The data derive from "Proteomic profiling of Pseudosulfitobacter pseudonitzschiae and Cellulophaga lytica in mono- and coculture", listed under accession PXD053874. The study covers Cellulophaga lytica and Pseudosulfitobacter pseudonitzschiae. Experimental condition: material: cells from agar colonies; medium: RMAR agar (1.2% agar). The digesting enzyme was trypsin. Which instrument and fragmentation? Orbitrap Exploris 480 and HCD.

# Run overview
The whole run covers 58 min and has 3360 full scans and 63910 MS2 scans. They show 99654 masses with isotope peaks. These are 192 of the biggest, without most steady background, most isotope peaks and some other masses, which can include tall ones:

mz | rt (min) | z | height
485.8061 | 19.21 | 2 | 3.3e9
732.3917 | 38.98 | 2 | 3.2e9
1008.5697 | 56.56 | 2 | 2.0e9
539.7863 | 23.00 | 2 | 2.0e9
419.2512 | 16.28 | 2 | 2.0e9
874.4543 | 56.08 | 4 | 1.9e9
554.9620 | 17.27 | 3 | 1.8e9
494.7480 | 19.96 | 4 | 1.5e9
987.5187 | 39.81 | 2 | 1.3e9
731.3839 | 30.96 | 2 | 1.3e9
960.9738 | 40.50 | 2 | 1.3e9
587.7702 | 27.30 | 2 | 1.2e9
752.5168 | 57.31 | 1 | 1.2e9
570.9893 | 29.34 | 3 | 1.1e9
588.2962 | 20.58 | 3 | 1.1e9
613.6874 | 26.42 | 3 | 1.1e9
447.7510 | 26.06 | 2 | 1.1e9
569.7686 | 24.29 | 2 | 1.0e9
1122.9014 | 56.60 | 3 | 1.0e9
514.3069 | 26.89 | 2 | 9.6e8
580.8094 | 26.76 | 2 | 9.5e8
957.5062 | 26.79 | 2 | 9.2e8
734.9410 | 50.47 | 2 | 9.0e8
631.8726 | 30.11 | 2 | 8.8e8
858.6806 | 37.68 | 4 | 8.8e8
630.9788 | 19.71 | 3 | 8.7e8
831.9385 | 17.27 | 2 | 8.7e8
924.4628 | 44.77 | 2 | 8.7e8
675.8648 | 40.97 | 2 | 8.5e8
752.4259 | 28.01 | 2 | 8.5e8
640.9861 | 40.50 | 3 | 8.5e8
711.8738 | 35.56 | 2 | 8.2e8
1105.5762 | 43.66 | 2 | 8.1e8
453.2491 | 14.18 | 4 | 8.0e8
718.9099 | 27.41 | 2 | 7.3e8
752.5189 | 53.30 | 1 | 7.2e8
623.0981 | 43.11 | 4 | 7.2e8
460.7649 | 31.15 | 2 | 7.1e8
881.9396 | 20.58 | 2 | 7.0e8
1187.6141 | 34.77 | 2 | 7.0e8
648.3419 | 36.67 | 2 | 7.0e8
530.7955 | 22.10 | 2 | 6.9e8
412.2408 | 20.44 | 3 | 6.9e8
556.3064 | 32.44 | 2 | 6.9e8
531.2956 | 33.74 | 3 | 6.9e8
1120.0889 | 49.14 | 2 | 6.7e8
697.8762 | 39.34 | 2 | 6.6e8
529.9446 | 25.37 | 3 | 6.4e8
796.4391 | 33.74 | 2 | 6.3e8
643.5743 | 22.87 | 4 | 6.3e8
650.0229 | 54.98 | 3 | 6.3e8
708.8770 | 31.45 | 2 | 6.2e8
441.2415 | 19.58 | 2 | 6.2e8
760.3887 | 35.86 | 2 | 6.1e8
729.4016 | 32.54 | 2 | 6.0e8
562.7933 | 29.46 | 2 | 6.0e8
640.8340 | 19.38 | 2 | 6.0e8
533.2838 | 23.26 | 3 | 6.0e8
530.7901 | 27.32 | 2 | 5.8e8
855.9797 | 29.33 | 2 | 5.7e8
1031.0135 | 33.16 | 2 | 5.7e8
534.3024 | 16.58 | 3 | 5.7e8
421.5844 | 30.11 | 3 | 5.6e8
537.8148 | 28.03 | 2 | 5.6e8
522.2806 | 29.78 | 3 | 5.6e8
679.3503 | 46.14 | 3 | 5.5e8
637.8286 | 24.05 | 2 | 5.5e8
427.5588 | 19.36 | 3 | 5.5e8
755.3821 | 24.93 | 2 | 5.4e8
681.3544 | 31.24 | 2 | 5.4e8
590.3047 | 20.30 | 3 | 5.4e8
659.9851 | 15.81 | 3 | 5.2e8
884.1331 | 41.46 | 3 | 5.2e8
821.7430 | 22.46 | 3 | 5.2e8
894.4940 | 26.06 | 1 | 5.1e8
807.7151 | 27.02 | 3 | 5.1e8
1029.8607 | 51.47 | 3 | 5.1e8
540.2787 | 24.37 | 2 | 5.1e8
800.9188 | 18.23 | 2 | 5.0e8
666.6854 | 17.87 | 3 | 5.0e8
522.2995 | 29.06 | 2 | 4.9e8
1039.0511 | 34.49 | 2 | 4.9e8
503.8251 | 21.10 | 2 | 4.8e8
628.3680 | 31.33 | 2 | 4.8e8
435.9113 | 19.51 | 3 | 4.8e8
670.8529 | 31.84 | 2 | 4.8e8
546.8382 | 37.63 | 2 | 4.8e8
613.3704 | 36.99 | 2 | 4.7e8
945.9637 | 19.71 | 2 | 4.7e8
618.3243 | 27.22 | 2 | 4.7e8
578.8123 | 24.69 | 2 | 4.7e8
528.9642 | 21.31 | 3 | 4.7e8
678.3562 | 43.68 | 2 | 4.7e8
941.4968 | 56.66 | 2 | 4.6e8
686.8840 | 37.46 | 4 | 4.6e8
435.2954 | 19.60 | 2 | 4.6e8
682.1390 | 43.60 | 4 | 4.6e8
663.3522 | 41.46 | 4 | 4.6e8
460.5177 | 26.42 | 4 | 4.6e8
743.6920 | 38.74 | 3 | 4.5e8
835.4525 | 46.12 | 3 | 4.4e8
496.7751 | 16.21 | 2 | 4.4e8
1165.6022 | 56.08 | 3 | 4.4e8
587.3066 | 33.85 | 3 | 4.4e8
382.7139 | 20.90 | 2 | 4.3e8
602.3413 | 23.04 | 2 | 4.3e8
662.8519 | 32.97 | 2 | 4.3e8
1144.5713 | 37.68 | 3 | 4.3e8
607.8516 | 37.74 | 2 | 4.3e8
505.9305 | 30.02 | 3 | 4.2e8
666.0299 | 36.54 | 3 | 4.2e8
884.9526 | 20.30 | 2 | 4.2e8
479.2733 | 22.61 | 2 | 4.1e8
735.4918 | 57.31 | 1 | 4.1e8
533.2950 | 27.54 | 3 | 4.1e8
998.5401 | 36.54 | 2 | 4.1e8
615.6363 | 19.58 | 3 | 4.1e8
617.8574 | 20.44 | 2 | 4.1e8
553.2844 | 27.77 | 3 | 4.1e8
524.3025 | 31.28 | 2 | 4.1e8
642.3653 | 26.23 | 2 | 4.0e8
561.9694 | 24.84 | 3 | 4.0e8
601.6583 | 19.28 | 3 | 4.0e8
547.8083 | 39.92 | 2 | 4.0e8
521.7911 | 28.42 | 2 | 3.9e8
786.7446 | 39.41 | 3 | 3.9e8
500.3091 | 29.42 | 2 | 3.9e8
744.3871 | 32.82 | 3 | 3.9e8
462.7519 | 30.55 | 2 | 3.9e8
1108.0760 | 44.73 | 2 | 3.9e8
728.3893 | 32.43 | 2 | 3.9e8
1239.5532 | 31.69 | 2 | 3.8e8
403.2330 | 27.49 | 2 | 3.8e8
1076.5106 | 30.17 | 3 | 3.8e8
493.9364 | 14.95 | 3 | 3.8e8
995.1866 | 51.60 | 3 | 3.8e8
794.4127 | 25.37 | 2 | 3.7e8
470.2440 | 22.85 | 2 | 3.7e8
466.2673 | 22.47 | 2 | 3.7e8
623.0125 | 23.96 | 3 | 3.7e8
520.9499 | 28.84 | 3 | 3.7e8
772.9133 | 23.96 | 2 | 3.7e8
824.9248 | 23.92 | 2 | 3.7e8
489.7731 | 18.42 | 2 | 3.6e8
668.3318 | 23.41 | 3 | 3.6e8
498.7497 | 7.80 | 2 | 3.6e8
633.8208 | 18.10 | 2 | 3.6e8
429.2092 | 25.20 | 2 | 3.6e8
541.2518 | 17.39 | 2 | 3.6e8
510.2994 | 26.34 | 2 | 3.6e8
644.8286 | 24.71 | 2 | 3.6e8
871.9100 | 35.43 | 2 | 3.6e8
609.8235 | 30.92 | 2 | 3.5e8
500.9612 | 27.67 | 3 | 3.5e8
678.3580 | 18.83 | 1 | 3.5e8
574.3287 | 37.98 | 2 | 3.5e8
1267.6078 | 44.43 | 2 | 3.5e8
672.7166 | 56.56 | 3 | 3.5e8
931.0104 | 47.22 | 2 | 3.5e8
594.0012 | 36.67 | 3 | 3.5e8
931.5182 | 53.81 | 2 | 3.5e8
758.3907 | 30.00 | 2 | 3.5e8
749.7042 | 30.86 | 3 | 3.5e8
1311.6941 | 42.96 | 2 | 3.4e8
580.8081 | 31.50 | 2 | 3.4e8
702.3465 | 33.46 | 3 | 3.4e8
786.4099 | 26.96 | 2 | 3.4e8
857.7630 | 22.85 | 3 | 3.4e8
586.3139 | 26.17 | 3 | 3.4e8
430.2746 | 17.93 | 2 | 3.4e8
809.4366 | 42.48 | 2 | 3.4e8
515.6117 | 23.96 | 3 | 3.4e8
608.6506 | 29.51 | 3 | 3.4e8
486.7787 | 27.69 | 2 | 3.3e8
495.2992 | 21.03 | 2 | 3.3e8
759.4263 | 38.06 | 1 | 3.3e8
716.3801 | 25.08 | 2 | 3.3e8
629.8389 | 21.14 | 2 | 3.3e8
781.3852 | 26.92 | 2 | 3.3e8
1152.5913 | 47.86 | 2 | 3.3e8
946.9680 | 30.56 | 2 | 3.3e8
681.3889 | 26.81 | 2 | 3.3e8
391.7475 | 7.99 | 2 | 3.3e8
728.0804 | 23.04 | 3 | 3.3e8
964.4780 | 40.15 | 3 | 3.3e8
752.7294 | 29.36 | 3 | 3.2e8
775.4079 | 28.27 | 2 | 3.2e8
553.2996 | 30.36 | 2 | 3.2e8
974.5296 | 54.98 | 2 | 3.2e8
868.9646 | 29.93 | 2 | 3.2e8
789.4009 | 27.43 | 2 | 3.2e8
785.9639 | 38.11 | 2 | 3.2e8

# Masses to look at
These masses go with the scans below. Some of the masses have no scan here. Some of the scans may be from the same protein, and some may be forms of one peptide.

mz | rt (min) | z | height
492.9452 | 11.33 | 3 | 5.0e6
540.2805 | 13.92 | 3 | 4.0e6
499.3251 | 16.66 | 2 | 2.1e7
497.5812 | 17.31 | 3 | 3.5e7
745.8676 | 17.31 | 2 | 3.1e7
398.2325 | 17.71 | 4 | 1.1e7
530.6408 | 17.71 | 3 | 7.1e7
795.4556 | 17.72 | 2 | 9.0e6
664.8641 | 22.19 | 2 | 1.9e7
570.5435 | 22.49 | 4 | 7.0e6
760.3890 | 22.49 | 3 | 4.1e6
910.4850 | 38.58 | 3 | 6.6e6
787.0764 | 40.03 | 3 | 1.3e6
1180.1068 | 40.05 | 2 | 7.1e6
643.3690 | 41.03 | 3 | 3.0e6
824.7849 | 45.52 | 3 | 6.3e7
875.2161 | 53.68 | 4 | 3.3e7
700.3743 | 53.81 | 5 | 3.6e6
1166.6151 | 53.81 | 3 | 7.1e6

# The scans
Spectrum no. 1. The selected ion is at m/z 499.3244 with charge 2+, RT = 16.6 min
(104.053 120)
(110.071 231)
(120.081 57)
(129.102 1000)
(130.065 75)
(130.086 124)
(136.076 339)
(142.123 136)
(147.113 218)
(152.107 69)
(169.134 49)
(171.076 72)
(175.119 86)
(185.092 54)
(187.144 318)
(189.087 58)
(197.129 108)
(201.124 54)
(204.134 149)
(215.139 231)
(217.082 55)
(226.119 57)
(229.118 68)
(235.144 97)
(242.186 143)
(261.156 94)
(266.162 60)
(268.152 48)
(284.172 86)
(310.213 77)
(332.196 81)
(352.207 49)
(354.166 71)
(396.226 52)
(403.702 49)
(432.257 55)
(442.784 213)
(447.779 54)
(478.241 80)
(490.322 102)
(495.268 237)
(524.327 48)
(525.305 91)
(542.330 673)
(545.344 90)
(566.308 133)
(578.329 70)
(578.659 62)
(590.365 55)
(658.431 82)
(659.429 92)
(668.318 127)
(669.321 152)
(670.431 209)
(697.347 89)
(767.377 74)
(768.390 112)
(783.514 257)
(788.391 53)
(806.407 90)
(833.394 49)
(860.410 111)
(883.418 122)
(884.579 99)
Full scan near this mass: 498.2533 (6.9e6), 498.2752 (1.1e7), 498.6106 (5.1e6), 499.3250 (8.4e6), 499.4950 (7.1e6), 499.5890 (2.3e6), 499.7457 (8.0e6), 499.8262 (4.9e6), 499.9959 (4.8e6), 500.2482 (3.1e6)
Identified fragments:
ion	m/z
y1-H2O	129.102
y5	542.330
a2	187.144
y7	783.514
b2	215.139
y1	147.113
y8++	442.784
y6	670.431
y1-NH3	130.086
b2-H2O	197.129
prec-H2O++	490.322
y2	261.156
y5-NH3	525.305
y3	332.196
b3-H2O	310.213
internal PIAN	396.226
Call: LTLKPIANK 99%
Further peaks fit a co-eluting peptide: LTDPSFHHTVYMAPNHK (4+), giving y2 284.172, y4 495.268, y5 566.308, y6 697.347, y7 860.410

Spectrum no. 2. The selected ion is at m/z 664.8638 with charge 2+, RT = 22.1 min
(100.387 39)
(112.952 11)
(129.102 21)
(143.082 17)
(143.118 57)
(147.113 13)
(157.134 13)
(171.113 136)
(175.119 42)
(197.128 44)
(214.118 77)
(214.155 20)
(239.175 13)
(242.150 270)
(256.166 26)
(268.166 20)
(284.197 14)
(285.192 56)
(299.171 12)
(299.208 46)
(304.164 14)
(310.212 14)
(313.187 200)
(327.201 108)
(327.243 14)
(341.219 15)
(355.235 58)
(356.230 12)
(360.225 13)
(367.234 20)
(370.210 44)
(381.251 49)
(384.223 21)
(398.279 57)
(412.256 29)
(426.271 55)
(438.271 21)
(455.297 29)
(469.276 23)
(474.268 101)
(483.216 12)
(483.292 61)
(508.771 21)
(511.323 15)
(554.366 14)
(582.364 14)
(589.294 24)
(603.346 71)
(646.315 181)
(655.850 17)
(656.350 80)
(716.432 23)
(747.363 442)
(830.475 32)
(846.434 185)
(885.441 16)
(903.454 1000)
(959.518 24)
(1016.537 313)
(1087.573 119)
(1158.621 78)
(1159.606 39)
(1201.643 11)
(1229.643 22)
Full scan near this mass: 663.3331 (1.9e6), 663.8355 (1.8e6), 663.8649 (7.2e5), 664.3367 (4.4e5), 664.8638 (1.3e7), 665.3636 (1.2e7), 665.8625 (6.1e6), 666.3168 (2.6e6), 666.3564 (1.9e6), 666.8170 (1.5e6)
Identified fragments:
ion	m/z
y9	903.454
y7	747.363
y10	1016.537
b3	242.150
b4	313.187
y8	846.434
y6	646.315
b2	171.113
y11	1087.573
internal AAAL	327.201
y4	474.268
prec-NH3++	656.350
y12	1158.621
internal AAA	214.118
b6	483.292
a2	143.118
a5	398.279
a4	285.192
b5	426.271
y1	175.119
a6	455.297
internal AAL	256.166
y5	589.294
y13	1229.643
y10++	508.771
a3	214.155
internal AA	143.082
prec-H2O++	655.850
y9-H2O	885.441
internal ALGV	341.219
a7	554.366
y2	304.164
b7	582.364
Call: VAAALGVTGDAVER 99%
Further peaks fit a co-eluting peptide: QLEENIGSVNVK (2+), giving y1 147.113, y3 360.225, y6 603.346, y7 716.432, y8 830.475, y9 959.518, y11 1201.643

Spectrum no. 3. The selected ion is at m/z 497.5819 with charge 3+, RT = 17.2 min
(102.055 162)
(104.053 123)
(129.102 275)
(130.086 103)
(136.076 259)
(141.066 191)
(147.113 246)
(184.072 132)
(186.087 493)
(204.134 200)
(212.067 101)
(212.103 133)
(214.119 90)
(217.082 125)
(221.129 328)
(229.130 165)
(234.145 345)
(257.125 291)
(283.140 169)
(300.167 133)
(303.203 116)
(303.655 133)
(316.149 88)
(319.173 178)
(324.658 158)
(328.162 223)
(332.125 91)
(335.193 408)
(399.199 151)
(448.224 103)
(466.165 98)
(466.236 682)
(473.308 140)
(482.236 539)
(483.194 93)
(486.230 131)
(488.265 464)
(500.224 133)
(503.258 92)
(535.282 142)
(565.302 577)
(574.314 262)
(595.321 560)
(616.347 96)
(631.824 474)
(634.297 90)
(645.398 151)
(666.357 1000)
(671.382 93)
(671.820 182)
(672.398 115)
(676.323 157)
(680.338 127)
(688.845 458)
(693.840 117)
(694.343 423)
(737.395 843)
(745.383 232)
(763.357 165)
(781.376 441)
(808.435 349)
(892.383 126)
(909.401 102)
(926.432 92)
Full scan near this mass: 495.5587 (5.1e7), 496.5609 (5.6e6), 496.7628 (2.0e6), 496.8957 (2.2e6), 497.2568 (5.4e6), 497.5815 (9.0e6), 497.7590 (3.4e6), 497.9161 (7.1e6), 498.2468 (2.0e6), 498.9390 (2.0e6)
Identified fragments:
ion	m/z
y4	466.236
y5	565.302
y11++	631.824
y12++	688.845
y7	781.376
y6	694.343
y3	335.193
y2	234.145
y1-H2O	129.102
y10++	574.314
y1	147.113
E immonium	102.055
b7++	399.199
b4	500.224
y12-NH3++	680.338
M immonium	104.053
y4-H2O	448.224
y1-NH3	130.086
b8-NH3	909.401
b2-NH3	212.067
b4-NH3	483.194
b8	926.432
internal SEV	316.149
Call: NNDRPISEVMTSK 99%

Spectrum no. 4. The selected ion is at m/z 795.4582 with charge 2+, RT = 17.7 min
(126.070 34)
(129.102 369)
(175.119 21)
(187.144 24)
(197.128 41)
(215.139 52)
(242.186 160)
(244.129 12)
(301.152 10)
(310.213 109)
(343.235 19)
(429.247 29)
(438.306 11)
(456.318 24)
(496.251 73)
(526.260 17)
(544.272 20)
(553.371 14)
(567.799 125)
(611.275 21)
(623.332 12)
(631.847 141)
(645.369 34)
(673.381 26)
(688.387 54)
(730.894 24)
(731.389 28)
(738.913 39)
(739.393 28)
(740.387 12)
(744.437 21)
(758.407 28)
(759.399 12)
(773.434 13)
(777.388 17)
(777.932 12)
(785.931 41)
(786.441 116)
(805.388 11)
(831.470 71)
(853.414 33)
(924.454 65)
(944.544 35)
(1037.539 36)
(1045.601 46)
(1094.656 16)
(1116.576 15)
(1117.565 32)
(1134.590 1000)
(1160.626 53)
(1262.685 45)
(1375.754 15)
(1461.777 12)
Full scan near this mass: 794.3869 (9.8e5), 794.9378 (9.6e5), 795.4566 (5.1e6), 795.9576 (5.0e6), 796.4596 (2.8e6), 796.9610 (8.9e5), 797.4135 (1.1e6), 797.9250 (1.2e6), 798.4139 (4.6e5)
Compared with scan 1, the neutral mass is about 592.27 Da heavier. Recurring here: scan 1's b2. Shifted by that mass, divided by the ion's charge: scan 1's y2 to 853.414 (y7 here), y3 to 924.454 (y8 here), y5 to 1134.590 (y10 here), y6 to 1262.685 (y11 here), y8++ to 738.913 (y13++ here).
Identified fragments:
ion	m/z
y10	1134.590
internal LK	242.186
y11++	631.847
y10++	567.799
prec-H2O++	786.441
b3-H2O	310.213
y4	496.251
y8	924.454
y12++	688.387
b2	215.139
y11	1262.685
b2-H2O	197.128
y13++	738.913
y9	1037.539
y7	853.414
y10-NH3	1117.565
a2	187.144
b4	456.318
y1	175.119
y5	611.275
internal TLK	343.235
b10	1094.656
y10-H2O	1116.576
b5	553.371
internal KD	244.129
y11-NH3++	623.332
b4-H2O	438.306
Call: LTLKPIANKDTYGR 99%

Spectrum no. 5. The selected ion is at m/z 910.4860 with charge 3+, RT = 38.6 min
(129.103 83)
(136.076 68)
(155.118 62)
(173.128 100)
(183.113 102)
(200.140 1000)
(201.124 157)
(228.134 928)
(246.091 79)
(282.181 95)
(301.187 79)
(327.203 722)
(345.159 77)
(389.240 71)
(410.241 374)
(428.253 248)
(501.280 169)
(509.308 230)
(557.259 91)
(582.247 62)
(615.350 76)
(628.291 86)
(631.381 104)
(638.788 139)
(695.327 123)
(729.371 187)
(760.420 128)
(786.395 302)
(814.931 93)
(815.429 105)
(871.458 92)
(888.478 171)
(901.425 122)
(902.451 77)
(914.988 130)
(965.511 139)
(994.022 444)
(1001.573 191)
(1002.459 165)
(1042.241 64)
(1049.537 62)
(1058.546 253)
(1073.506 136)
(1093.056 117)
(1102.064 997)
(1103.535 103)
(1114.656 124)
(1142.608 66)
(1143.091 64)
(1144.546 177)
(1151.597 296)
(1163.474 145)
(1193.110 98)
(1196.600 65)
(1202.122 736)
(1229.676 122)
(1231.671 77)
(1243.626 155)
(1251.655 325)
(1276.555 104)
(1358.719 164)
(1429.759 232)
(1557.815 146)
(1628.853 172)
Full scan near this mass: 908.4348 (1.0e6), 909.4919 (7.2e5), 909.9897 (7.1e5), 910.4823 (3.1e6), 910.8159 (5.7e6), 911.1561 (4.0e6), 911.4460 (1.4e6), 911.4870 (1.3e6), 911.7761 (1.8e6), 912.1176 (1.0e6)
Identified fragments:
ion	m/z
a2	200.140
y20++	1102.064
b2	228.134
y22++	1202.122
b3	327.203
y18++	994.022
b4-H2O	410.241
y23++	1251.655
y21++	1151.597
y19++	1058.546
b4	428.253
y12	1429.759
b5-H2O	509.308
y8	1001.573
y14	1628.853
y7	888.478
y8++	501.280
y11	1358.719
internal VT	201.124
y13	1557.815
y17++	965.511
y16++	914.988
y6	760.420
y9	1114.656
y10	1229.676
y20-H2O++	1093.056
y14++ M+1	815.429
y5	631.381
internal VT-H2O	183.113
internal VT-CO	173.128
y22-H2O++	1193.110
y14++	814.931
y1-H2O	129.103
y3	389.240
y21-NH3++	1143.091
y19-H2O++	1049.537
Call: NLVTVSEGTSLAQAEDILQENKIEK 90%
Further peaks fit a co-eluting peptide: NMVTGAAQM[Oxidation]DGAILVVAATDGPMPQTR (3+), giving b2 246.091, b3 345.159, y6 729.371, y7 786.395, y8 901.425, y10 1073.506, y11 1144.546

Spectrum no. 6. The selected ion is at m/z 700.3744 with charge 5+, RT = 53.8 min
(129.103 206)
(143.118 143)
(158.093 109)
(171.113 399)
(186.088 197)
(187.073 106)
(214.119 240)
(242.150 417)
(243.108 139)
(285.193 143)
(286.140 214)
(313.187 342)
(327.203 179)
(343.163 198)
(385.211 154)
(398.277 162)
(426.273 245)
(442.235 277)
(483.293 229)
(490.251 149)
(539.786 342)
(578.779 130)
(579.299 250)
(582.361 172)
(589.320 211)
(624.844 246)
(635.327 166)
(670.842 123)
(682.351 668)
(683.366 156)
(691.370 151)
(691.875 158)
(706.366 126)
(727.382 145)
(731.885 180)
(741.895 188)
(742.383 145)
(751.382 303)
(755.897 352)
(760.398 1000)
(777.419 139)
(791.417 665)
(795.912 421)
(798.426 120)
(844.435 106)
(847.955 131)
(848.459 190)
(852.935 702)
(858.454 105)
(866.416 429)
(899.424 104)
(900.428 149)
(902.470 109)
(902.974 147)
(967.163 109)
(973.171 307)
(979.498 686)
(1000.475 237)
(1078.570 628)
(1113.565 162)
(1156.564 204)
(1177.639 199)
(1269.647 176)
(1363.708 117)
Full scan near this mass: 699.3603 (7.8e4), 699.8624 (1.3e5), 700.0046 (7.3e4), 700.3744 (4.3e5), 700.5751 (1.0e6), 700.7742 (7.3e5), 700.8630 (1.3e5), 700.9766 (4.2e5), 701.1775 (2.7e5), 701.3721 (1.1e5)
Against scan 2, the neutral mass is about 2169.12 Da heavier. The peaks in common include scan 2's b2, b3, b4, b5, b6 and b7.
Identified fragments:
ion	m/z
y15++	760.398
y17++	852.935
y9	979.498
y13++	682.351
b17++	791.417
y10	1078.570
y8	866.416
y16++	795.912
b3	242.150
b2	171.113
b16++	755.897
b4	313.187
y10++	539.786
y7	751.382
y4	442.235
y5	579.299
y12++	624.844
b5	426.273
internal VN	214.119
b6	483.293
internal DAV	286.140
y11++	589.320
y1-H2O	129.103
y11	1177.639
internal GDAV	343.163
internal NA	186.088
b18++ M+1	848.459
y14++	731.885
internal LVN	327.203
b7	582.361
a5	398.277
b15++ M+1	691.875
internal AEAL	385.211
b15++	691.370
y9++	490.251
y18++ M+1	902.974
a2	143.118
a4	285.193
internal NAG	243.108
b18++	847.955
y21+++	706.366
y13	1363.708
y18++	902.470
internal NA-CO	158.093
y17-NH3++	844.435
internal DA	187.073
Call: VAAALGVTGDAVERAEALVNAGVDAVVIDTAHGHTK 99%

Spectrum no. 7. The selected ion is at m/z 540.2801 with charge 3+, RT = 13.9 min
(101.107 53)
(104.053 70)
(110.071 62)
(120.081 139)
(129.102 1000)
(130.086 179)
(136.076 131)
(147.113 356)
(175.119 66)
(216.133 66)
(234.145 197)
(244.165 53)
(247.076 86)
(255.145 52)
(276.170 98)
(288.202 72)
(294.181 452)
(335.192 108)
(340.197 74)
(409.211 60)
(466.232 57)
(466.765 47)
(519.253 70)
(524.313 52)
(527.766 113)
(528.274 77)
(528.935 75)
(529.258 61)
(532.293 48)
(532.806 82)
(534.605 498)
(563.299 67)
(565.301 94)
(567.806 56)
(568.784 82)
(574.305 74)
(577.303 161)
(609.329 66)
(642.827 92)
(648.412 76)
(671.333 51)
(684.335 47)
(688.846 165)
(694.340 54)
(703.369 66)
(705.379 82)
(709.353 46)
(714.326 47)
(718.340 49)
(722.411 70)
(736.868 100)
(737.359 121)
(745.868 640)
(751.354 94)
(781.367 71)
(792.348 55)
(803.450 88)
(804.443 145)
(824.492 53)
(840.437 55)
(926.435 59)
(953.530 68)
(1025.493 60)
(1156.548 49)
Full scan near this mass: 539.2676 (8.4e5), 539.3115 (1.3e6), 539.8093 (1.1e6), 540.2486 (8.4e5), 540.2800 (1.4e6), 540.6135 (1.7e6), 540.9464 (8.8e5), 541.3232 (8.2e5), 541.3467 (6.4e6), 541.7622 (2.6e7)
Against scan 3, this peptide measures about 128.09 Da heavier. The peaks in common include that scan's y2, y3, y4, y5, y6, y7, y10++ and y12++.
Identified fragments:
ion	m/z
y1-H2O	129.102
y13++	745.868
prec-NH3+++	534.605
y1	147.113
y2	234.145
y1-NH3	130.086
y12++	688.846
b10++	577.303
y13-NH3++	737.359
b9++	527.766
y3	335.192
b13++	736.868
y5	565.301
b11++	642.827
b10-NH3++	568.784
y10++	574.305
y7	781.367
M immonium	104.053
b9-NH3++	519.253
y2-H2O	216.133
y4	466.232
y6	694.340
a1	101.107
b12-H2O++	684.335
Call: KNNDRPISEVMTSK 99%

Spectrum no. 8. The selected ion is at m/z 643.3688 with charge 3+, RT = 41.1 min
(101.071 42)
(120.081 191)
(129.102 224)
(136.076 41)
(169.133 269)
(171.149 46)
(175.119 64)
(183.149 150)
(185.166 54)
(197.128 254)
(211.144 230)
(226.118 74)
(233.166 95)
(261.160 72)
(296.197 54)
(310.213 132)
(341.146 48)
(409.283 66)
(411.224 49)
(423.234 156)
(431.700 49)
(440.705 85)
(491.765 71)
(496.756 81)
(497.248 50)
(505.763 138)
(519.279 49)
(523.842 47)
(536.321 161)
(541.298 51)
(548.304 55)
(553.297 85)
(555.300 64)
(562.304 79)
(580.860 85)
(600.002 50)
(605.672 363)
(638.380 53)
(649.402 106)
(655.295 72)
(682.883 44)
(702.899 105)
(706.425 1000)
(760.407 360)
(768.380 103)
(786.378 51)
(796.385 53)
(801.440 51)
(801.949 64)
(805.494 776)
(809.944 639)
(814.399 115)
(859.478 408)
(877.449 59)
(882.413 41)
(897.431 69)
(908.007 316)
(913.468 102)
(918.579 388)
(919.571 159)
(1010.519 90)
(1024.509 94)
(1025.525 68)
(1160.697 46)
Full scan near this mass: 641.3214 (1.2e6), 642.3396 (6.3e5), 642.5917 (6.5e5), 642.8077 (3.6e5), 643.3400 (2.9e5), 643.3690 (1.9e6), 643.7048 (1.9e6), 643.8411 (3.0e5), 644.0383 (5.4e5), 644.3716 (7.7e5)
Identified fragments:
ion	m/z
y6	706.425
y7	805.494
y14++	809.944
y15++	859.478
y8	918.579
y16+++	605.672
y13++	760.407
y16++	908.007
internal PV-CO	169.133
internal PV	197.128
b2	211.144
F immonium	120.081
y4	536.321
y3	423.234
a2	183.149
b9++	505.763
b3	310.213
y5	649.402
y12++	702.899
b7	768.380
b9	1010.519
b10-H2O++	553.297
y10++	580.860
b9-H2O++	496.756
b10++	562.304
internal PVVDED	655.295
b4	409.283
y1	175.119
internal PVV	296.197
y11++	638.380
y14-NH3++	801.440
b9-NH3++	497.248
internal PVVD	411.224
y9++	523.842
b8	882.413
Call: LPVVDEDNKLVGLITFR 99%

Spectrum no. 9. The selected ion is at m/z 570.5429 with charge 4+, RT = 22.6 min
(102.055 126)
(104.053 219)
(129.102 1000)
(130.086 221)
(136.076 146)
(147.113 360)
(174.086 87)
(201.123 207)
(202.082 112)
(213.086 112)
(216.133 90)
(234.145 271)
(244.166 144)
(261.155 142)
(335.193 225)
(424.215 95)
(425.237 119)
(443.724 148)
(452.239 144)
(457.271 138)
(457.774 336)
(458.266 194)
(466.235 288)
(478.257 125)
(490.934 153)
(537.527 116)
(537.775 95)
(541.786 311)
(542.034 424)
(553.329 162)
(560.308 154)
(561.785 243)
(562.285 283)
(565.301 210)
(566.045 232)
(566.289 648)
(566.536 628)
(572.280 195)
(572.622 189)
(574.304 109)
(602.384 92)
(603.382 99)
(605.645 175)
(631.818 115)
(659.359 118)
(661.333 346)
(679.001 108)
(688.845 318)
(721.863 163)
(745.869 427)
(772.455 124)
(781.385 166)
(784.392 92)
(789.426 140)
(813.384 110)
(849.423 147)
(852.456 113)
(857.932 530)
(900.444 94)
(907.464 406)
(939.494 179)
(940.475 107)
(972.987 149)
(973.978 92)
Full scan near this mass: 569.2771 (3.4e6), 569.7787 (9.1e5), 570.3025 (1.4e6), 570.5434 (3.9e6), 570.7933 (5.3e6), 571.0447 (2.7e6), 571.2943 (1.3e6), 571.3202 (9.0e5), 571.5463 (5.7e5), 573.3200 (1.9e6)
Against scan 7, this peptide measures about 660.32 Da heavier. Shared peaks include scan 7's y1, y2, y3, y4, y5, y7, y12++ and y13++. Moved by the same mass, divided by the ion's charge: scan 7's b9++ to 857.932 (b14++ here), b10++ to 907.464 (b15++ here), b11++ to 972.987 (b16++ here).
Identified fragments:
ion	m/z
y1-H2O	129.102
prec-NH3++++	566.289
prec-NH3++++ M+1	566.536
b14++	857.932
y13++	745.869
y18++++ M+1	542.034
b15++	907.464
y1	147.113
b5	661.333
y12++	688.845
y18++++	541.786
y4	466.235
y2	234.145
prec-H2O++++	566.045
y3	335.193
y1-NH3	130.086
M immonium	104.053
y5	565.301
a2	201.123
y7	781.385
b16++	972.987
b7-NH3++	443.724
b14-NH3++	849.423
b7++	452.239
b6	789.426
E immonium	102.055
y11++	631.818
y2-H2O	216.133
Call: DLRFEKNNDRPISEVMTSK 99%

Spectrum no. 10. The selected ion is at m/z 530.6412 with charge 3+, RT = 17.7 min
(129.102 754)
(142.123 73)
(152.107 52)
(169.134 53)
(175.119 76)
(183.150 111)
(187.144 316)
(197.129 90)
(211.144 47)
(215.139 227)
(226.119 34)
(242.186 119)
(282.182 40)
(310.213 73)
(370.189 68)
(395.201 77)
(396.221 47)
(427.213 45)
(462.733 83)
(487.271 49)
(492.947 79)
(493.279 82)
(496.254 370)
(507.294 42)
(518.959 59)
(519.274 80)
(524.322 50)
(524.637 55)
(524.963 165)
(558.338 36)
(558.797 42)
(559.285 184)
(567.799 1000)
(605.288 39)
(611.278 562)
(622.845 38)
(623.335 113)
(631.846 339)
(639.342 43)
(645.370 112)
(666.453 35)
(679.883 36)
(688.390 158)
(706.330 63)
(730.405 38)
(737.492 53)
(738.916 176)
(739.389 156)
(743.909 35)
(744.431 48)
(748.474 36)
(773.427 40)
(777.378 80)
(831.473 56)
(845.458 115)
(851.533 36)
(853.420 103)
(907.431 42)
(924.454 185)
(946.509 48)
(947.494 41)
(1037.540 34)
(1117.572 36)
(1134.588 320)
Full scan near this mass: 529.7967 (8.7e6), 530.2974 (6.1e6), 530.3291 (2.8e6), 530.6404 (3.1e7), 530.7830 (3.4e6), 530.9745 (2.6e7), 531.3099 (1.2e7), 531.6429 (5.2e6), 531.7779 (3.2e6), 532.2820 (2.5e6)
The same neutral mass as scan 4, in a different charge state and at about the same time. Recurring here: that scan's y7, y8, y9, y10, y10++, y11++, y12++ and y13++.
Identified fragments:
ion	m/z
y10++	567.799
y5	611.278
y4	496.254
y11++	631.846
y10	1134.588
a2	187.144
b2	215.139
y8	924.454
y10-NH3++	559.285
y13++	738.916
prec-NH3+++	524.963
y12++	688.390
internal LK	242.186
y11-NH3++	623.335
internal PI-CO	183.150
y7	853.420
b2-H2O	197.129
y8++	462.733
y13+++ M+1	493.279
y9++	519.274
y13+++	492.947
y3	395.201
y1	175.119
b3-H2O	310.213
y6++	370.189
prec-H2O+++	524.637
b7	737.492
internal PIANK	524.322
internal PI	211.144
internal PIAN	396.221
y7++	427.213
internal PIANKD	639.342
y8-NH3	907.431
y10-H2O++	558.797
internal PIA	282.182
y13-NH3++	730.405
y11-H2O++	622.845
b8	851.533
y10-NH3	1117.572
b12++	679.883
b6	666.453
y9	1037.540
Call: LTLKPIANKDTYGR 99%

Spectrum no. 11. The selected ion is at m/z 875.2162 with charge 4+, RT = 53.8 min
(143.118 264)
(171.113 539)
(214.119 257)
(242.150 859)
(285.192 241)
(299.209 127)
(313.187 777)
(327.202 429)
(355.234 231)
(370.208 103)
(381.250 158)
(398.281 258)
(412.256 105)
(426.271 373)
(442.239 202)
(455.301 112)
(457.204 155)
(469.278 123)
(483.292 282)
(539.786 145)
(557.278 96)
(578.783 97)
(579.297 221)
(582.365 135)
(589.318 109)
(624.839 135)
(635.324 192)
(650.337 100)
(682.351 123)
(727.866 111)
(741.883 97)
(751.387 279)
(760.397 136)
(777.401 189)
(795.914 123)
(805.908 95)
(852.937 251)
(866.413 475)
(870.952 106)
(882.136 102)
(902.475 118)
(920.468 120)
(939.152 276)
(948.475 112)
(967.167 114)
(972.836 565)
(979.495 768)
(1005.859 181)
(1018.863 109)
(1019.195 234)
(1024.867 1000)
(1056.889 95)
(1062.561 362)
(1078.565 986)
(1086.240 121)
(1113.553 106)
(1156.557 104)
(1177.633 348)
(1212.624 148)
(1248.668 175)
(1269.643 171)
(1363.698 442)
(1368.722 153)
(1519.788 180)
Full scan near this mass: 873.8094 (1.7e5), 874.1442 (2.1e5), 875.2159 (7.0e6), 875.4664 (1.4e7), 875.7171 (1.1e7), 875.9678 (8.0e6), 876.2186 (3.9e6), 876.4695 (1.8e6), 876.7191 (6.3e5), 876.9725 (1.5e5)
The same neutral mass as scan 6, in a different charge state and at about the same time. Recurring here: scan 6's y11++, y12++, y13, y13++, y15++, y16++, y17++ and y18++.
Identified fragments:
ion	m/z
y31+++	1024.867
y10	1078.565
b3	242.150
b4	313.187
y9	979.495
y29+++	972.836
b2	171.113
y8	866.413
y13	1363.698
internal LVN	327.202
b5	426.271
y32+++	1062.561
y11	1177.633
b6	483.292
y7	751.387
y28+++	939.152
a2	143.118
internal VN	214.119
y17++	852.937
a4	285.192
y5	579.297
y4	442.239
y30+++	1005.859
y15	1519.788
y12	1248.668
y10++	539.786
y15++	760.397
y12++	624.839
b7	582.365
y13++	682.351
y16++	795.914
y33+++	1086.240
y18++	902.475
a6	455.301
y11++	589.318
prec-NH3++++	870.952
y6	650.337
Call: VAAALGVTGDAVERAEALVNAGVDAVVIDTAHGHTK 99%

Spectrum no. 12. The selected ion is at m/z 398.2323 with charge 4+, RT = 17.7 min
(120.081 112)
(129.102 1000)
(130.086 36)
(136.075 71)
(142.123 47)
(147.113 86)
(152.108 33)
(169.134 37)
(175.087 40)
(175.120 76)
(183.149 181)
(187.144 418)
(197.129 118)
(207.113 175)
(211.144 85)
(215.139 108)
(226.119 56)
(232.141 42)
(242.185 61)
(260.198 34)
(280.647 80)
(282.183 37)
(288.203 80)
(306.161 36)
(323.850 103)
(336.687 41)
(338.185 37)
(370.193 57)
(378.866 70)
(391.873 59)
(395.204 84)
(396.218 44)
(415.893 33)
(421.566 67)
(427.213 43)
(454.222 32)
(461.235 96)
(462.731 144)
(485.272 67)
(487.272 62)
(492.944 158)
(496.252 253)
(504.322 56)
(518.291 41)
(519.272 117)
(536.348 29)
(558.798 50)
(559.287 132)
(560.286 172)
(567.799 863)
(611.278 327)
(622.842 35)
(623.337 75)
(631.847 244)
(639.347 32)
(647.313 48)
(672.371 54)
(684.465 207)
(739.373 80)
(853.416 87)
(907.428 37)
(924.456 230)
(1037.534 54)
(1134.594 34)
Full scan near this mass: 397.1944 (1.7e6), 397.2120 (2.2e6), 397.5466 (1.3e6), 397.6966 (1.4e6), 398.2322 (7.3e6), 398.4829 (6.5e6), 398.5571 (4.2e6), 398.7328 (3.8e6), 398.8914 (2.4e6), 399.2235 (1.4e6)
The same neutral mass as scan 10, in a different charge state and at about the same time. Recurring here: scan 10's y8, y8++, y9, y9++, y10, y10++, y11++ and y13+++.
Identified fragments:
ion	m/z
y10++	567.799
a2	187.144
y5	611.278
y4	496.252
y11++	631.847
y8	924.456
internal PI-CO	183.149
y13+++	492.944
y8++	462.731
y10-NH3++	559.287
b2-H2O	197.129
y9++	519.272
b2	215.139
y7	853.416
internal PI	211.144
y3	395.204
y6	739.373
y1	175.120
y11-NH3++	623.337
Y immonium	136.075
y10+++	378.866
y11+++	421.566
internal LK	242.185
y6++	370.193
y9	1037.534
y10-H2O++	558.798
y7++	427.213
y2	232.141
y8-NH3	907.428
internal PIA	282.183
y11-H2O++	622.842
y10	1134.594
internal PIANKD	639.347
y8-NH3++	454.222
b5-NH3	536.348
Call: LTLKPIANKDTYGR 99%

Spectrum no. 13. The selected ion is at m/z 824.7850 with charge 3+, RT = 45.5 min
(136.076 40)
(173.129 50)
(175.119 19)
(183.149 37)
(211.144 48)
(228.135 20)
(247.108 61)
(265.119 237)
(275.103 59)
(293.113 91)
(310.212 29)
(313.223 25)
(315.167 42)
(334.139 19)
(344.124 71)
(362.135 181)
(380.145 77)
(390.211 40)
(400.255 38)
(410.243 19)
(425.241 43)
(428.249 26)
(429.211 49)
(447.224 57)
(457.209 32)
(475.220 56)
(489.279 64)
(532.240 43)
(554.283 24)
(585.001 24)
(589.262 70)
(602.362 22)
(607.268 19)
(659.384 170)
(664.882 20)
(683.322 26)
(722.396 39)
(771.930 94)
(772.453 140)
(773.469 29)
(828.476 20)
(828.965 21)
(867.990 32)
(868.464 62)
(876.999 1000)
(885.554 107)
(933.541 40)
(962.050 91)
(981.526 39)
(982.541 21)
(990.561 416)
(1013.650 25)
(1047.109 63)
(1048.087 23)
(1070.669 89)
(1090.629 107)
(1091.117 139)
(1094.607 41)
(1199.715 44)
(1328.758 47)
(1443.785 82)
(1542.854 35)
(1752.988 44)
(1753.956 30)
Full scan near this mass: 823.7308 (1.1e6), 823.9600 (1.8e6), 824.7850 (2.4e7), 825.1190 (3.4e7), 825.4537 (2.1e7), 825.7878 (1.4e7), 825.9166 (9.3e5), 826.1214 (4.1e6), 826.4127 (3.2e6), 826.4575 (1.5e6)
Identified fragments:
ion	m/z
y16++	876.999
y19++	990.561
a2	265.119
b3-H2O	362.135
y6	659.384
y21++	1090.629
y8	885.554
y14++	771.930
y18++	962.050
b2	293.113
y10	1070.669
y13	1443.785
b3	380.145
b6-H2O	589.262
y4	489.279
y20++	1047.109
b2-H2O	275.103
b4-H2O	475.220
internal IP	211.144
y12	1328.758
y11	1199.715
y16	1752.988
internal PIVD	425.241
b5-H2O	532.240
internal EGK	315.167
y3	390.211
Y immonium	136.076
y17++	933.541
y13++	722.396
internal IP-CO	183.149
y14	1542.854
y16-H2O++	867.990
internal PIV	310.212
internal PIVDEE	683.322
internal EGKL	428.249
y9	1013.650
internal PIVDE	554.283
y5	602.362
y12++	664.882
y15++	828.476
internal IGG	228.135
y1	175.119
b6	607.268
Call: EYSIGGIPIVDEEGKLIGIVTNR 99%

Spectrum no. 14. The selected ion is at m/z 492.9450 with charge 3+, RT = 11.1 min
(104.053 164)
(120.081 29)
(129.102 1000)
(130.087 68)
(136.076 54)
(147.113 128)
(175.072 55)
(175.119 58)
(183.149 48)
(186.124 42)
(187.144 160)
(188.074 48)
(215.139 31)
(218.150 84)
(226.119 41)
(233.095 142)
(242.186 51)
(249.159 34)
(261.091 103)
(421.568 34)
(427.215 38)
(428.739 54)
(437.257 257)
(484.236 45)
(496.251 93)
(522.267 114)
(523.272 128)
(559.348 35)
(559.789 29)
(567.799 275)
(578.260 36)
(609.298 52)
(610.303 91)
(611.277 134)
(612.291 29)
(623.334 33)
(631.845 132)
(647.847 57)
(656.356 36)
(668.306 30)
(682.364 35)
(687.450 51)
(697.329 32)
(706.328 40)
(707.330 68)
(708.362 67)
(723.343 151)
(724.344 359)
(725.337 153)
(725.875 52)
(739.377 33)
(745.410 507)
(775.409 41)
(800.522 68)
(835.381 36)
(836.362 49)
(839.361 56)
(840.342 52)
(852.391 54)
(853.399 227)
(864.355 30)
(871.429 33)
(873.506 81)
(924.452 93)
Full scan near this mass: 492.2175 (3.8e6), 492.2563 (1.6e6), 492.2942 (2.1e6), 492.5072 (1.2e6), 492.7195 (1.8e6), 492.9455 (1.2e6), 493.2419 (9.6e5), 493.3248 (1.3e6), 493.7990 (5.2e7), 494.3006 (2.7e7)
Against scan 12, this peptide measures about 113.09 Da lighter. The peaks in common include scan 12's y4, y5, y6, y7++, y8, y10++, y11++ and y11+++.
Identified fragments:
ion	m/z
y10++	567.799
a2	187.144
y5	611.277
y11++	631.845
y4	496.251
y8	924.452
y1	175.119
Y immonium	136.076
y7++	427.215
y11+++	421.568
y6	739.377
b2	215.139
Call: TLKPIANKDTYGR 99%

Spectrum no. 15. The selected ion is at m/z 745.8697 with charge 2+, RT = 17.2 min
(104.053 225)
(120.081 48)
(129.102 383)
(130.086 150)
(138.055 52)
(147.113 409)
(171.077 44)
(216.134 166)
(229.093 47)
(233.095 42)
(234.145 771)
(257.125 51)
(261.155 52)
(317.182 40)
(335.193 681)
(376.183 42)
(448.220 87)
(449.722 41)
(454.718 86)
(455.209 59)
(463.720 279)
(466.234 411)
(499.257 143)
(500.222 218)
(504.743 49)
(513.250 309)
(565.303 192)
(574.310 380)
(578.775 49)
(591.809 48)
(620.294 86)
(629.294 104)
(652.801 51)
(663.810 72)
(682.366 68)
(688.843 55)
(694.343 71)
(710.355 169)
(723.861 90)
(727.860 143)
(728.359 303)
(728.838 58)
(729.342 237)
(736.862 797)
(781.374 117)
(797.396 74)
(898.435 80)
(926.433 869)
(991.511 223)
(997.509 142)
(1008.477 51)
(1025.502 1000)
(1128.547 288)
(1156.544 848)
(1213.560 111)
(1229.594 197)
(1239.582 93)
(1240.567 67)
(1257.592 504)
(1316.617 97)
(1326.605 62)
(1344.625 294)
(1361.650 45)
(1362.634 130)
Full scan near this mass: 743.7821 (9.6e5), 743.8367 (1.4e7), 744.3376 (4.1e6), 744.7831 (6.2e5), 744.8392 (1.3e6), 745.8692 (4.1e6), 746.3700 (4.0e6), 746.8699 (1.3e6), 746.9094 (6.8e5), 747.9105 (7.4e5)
The same neutral mass as scan 3, in a different charge state and at about the same time. The peaks in common include that scan's y2, y3, y4, y5, y6, y7, y10++ and y12++.
Identified fragments:
ion	m/z
b9	1025.502
b8	926.433
b10	1156.544
prec-H2O++	736.862
y2	234.145
y3	335.193
b11	1257.592
y4	466.234
y1	147.113
y1-H2O	129.102
y10++	574.310
b9++	513.250
b12	1344.625
a10	1128.547
b8++	463.720
M immonium	104.053
y9	991.511
b4	500.222
a11	1229.594
y5	565.303
b6	710.355
y2-H2O	216.134
y1-NH3	130.086
a9	997.509
y7	781.374
b11++	629.294
b11-H2O	1239.582
y4-H2O	448.220
b11-H2O++	620.294
b8-H2O++	454.718
a8	898.435
b7	797.396
b12-H2O++	663.810
y6	694.343
a6	682.366
b11-NH3	1240.567
b12-H2O	1326.605
b8-NH3++	455.209
y12++	688.843
b9-NH3	1008.477
b10++	578.775
b9-NH3++	504.743
b2	229.093
internal MT	233.095
y3-H2O	317.182
Call: NNDRPISEVMTSK 99%

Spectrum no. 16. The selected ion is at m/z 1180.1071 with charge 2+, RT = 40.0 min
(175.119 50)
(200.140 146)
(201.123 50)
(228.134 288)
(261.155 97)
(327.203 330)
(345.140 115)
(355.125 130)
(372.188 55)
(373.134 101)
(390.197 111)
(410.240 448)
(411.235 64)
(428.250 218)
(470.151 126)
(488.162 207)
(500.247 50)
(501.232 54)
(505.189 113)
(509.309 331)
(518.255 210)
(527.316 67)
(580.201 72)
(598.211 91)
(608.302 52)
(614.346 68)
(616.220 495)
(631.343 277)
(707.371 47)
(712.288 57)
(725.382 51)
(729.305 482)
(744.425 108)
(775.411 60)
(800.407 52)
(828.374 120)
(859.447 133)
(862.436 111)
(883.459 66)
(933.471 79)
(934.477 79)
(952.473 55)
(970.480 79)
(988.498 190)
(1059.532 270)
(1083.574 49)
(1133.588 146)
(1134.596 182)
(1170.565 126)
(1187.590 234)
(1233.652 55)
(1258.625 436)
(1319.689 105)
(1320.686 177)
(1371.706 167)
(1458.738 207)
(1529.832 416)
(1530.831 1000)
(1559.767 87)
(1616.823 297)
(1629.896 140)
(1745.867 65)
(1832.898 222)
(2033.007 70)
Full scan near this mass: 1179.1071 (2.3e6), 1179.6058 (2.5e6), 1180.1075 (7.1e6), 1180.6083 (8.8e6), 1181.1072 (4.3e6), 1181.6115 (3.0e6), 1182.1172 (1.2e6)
Compared with scan 5, this peptide measures about 370.24 Da lighter. Shared peaks include that scan's b2, b3 and b4. Moved by the same mass: scan 5's y8 to 631.343 (y5 here), y9 to 744.425 (y6 here), y10 to 859.447 (y7 here), y12 to 1059.532 (y9 here), y13 to 1187.590 (y10 here).
Identified fragments:
ion	m/z
b4-H2O	410.240
y11	1258.625
b5-H2O	509.309
b3	327.203
y15	1616.823
b2	228.134
y5	631.343
y9	1059.532
y10	1187.590
y17	1832.898
b4	428.250
y4	518.255
y13	1458.738
b10	988.498
b14	1371.706
a2	200.140
y7	859.447
y10-NH3	1170.565
y3	390.197
y6	744.425
y2	261.155
y14	1559.767
b10-H2O	970.480
y19	2033.007
b6	614.346
b5	527.316
b9-H2O	883.459
y16	1745.867
y3-H2O	372.188
y4-NH3	501.232
b8	800.407
b7-H2O	725.382
internal VT	201.123
y4-H2O	500.247
b11-H2O	1083.574
Call: NLVTVSEGTSLAQAEDILQENK 99%

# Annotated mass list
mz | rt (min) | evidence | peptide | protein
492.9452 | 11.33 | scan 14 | TLKPIANKDTYGR | guaB
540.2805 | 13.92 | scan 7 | KNNDRPISEVMTSK | guaB
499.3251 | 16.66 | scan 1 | LTLKPIANK | guaB
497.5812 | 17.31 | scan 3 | NNDRPISEVMTSK | guaB
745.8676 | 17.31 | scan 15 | NNDRPISEVMTSK | guaB
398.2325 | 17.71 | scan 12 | LTLKPIANKDTYGR | guaB
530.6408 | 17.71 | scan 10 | LTLKPIANKDTYGR | guaB
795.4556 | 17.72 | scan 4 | LTLKPIANKDTYGR | guaB
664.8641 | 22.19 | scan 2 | VAAALGVTGDAVER | guaB
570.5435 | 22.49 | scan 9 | DLRFEKNNDRPISEVMTSK | guaB
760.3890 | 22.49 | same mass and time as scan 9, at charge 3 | DLRFEKNNDRPISEVMTSK | guaB
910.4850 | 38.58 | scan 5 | NLVTVSEGTSLAQAEDILQENKIEK | guaB
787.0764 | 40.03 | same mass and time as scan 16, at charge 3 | NLVTVSEGTSLAQAEDILQENK | guaB
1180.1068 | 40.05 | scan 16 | NLVTVSEGTSLAQAEDILQENK | guaB
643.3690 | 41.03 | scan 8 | LPVVDEDNKLVGLITFR | guaB
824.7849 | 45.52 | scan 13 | EYSIGGIPIVDEEGKLIGIVTNR | guaB
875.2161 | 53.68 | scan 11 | VAAALGVTGDAVERAEALVNAGVDAVVIDTAHGHTK | guaB
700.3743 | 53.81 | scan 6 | VAAALGVTGDAVERAEALVNAGVDAVVIDTAHGHTK | guaB
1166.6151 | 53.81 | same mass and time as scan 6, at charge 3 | VAAALGVTGDAVERAEALVNAGVDAVVIDTAHGHTK | guaB

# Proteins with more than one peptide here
- Scans 1, 2, 3, 4, 5, 6, 7, 8, 9, 10, 11, 12, 13, 14, 15 and 16: 12 peptides of Inosine-5'-monophosphate dehydrogenase (guaB, F0RFY9). These scans cover residues 119-202, 207-220 and 223-258 of its 490 residues.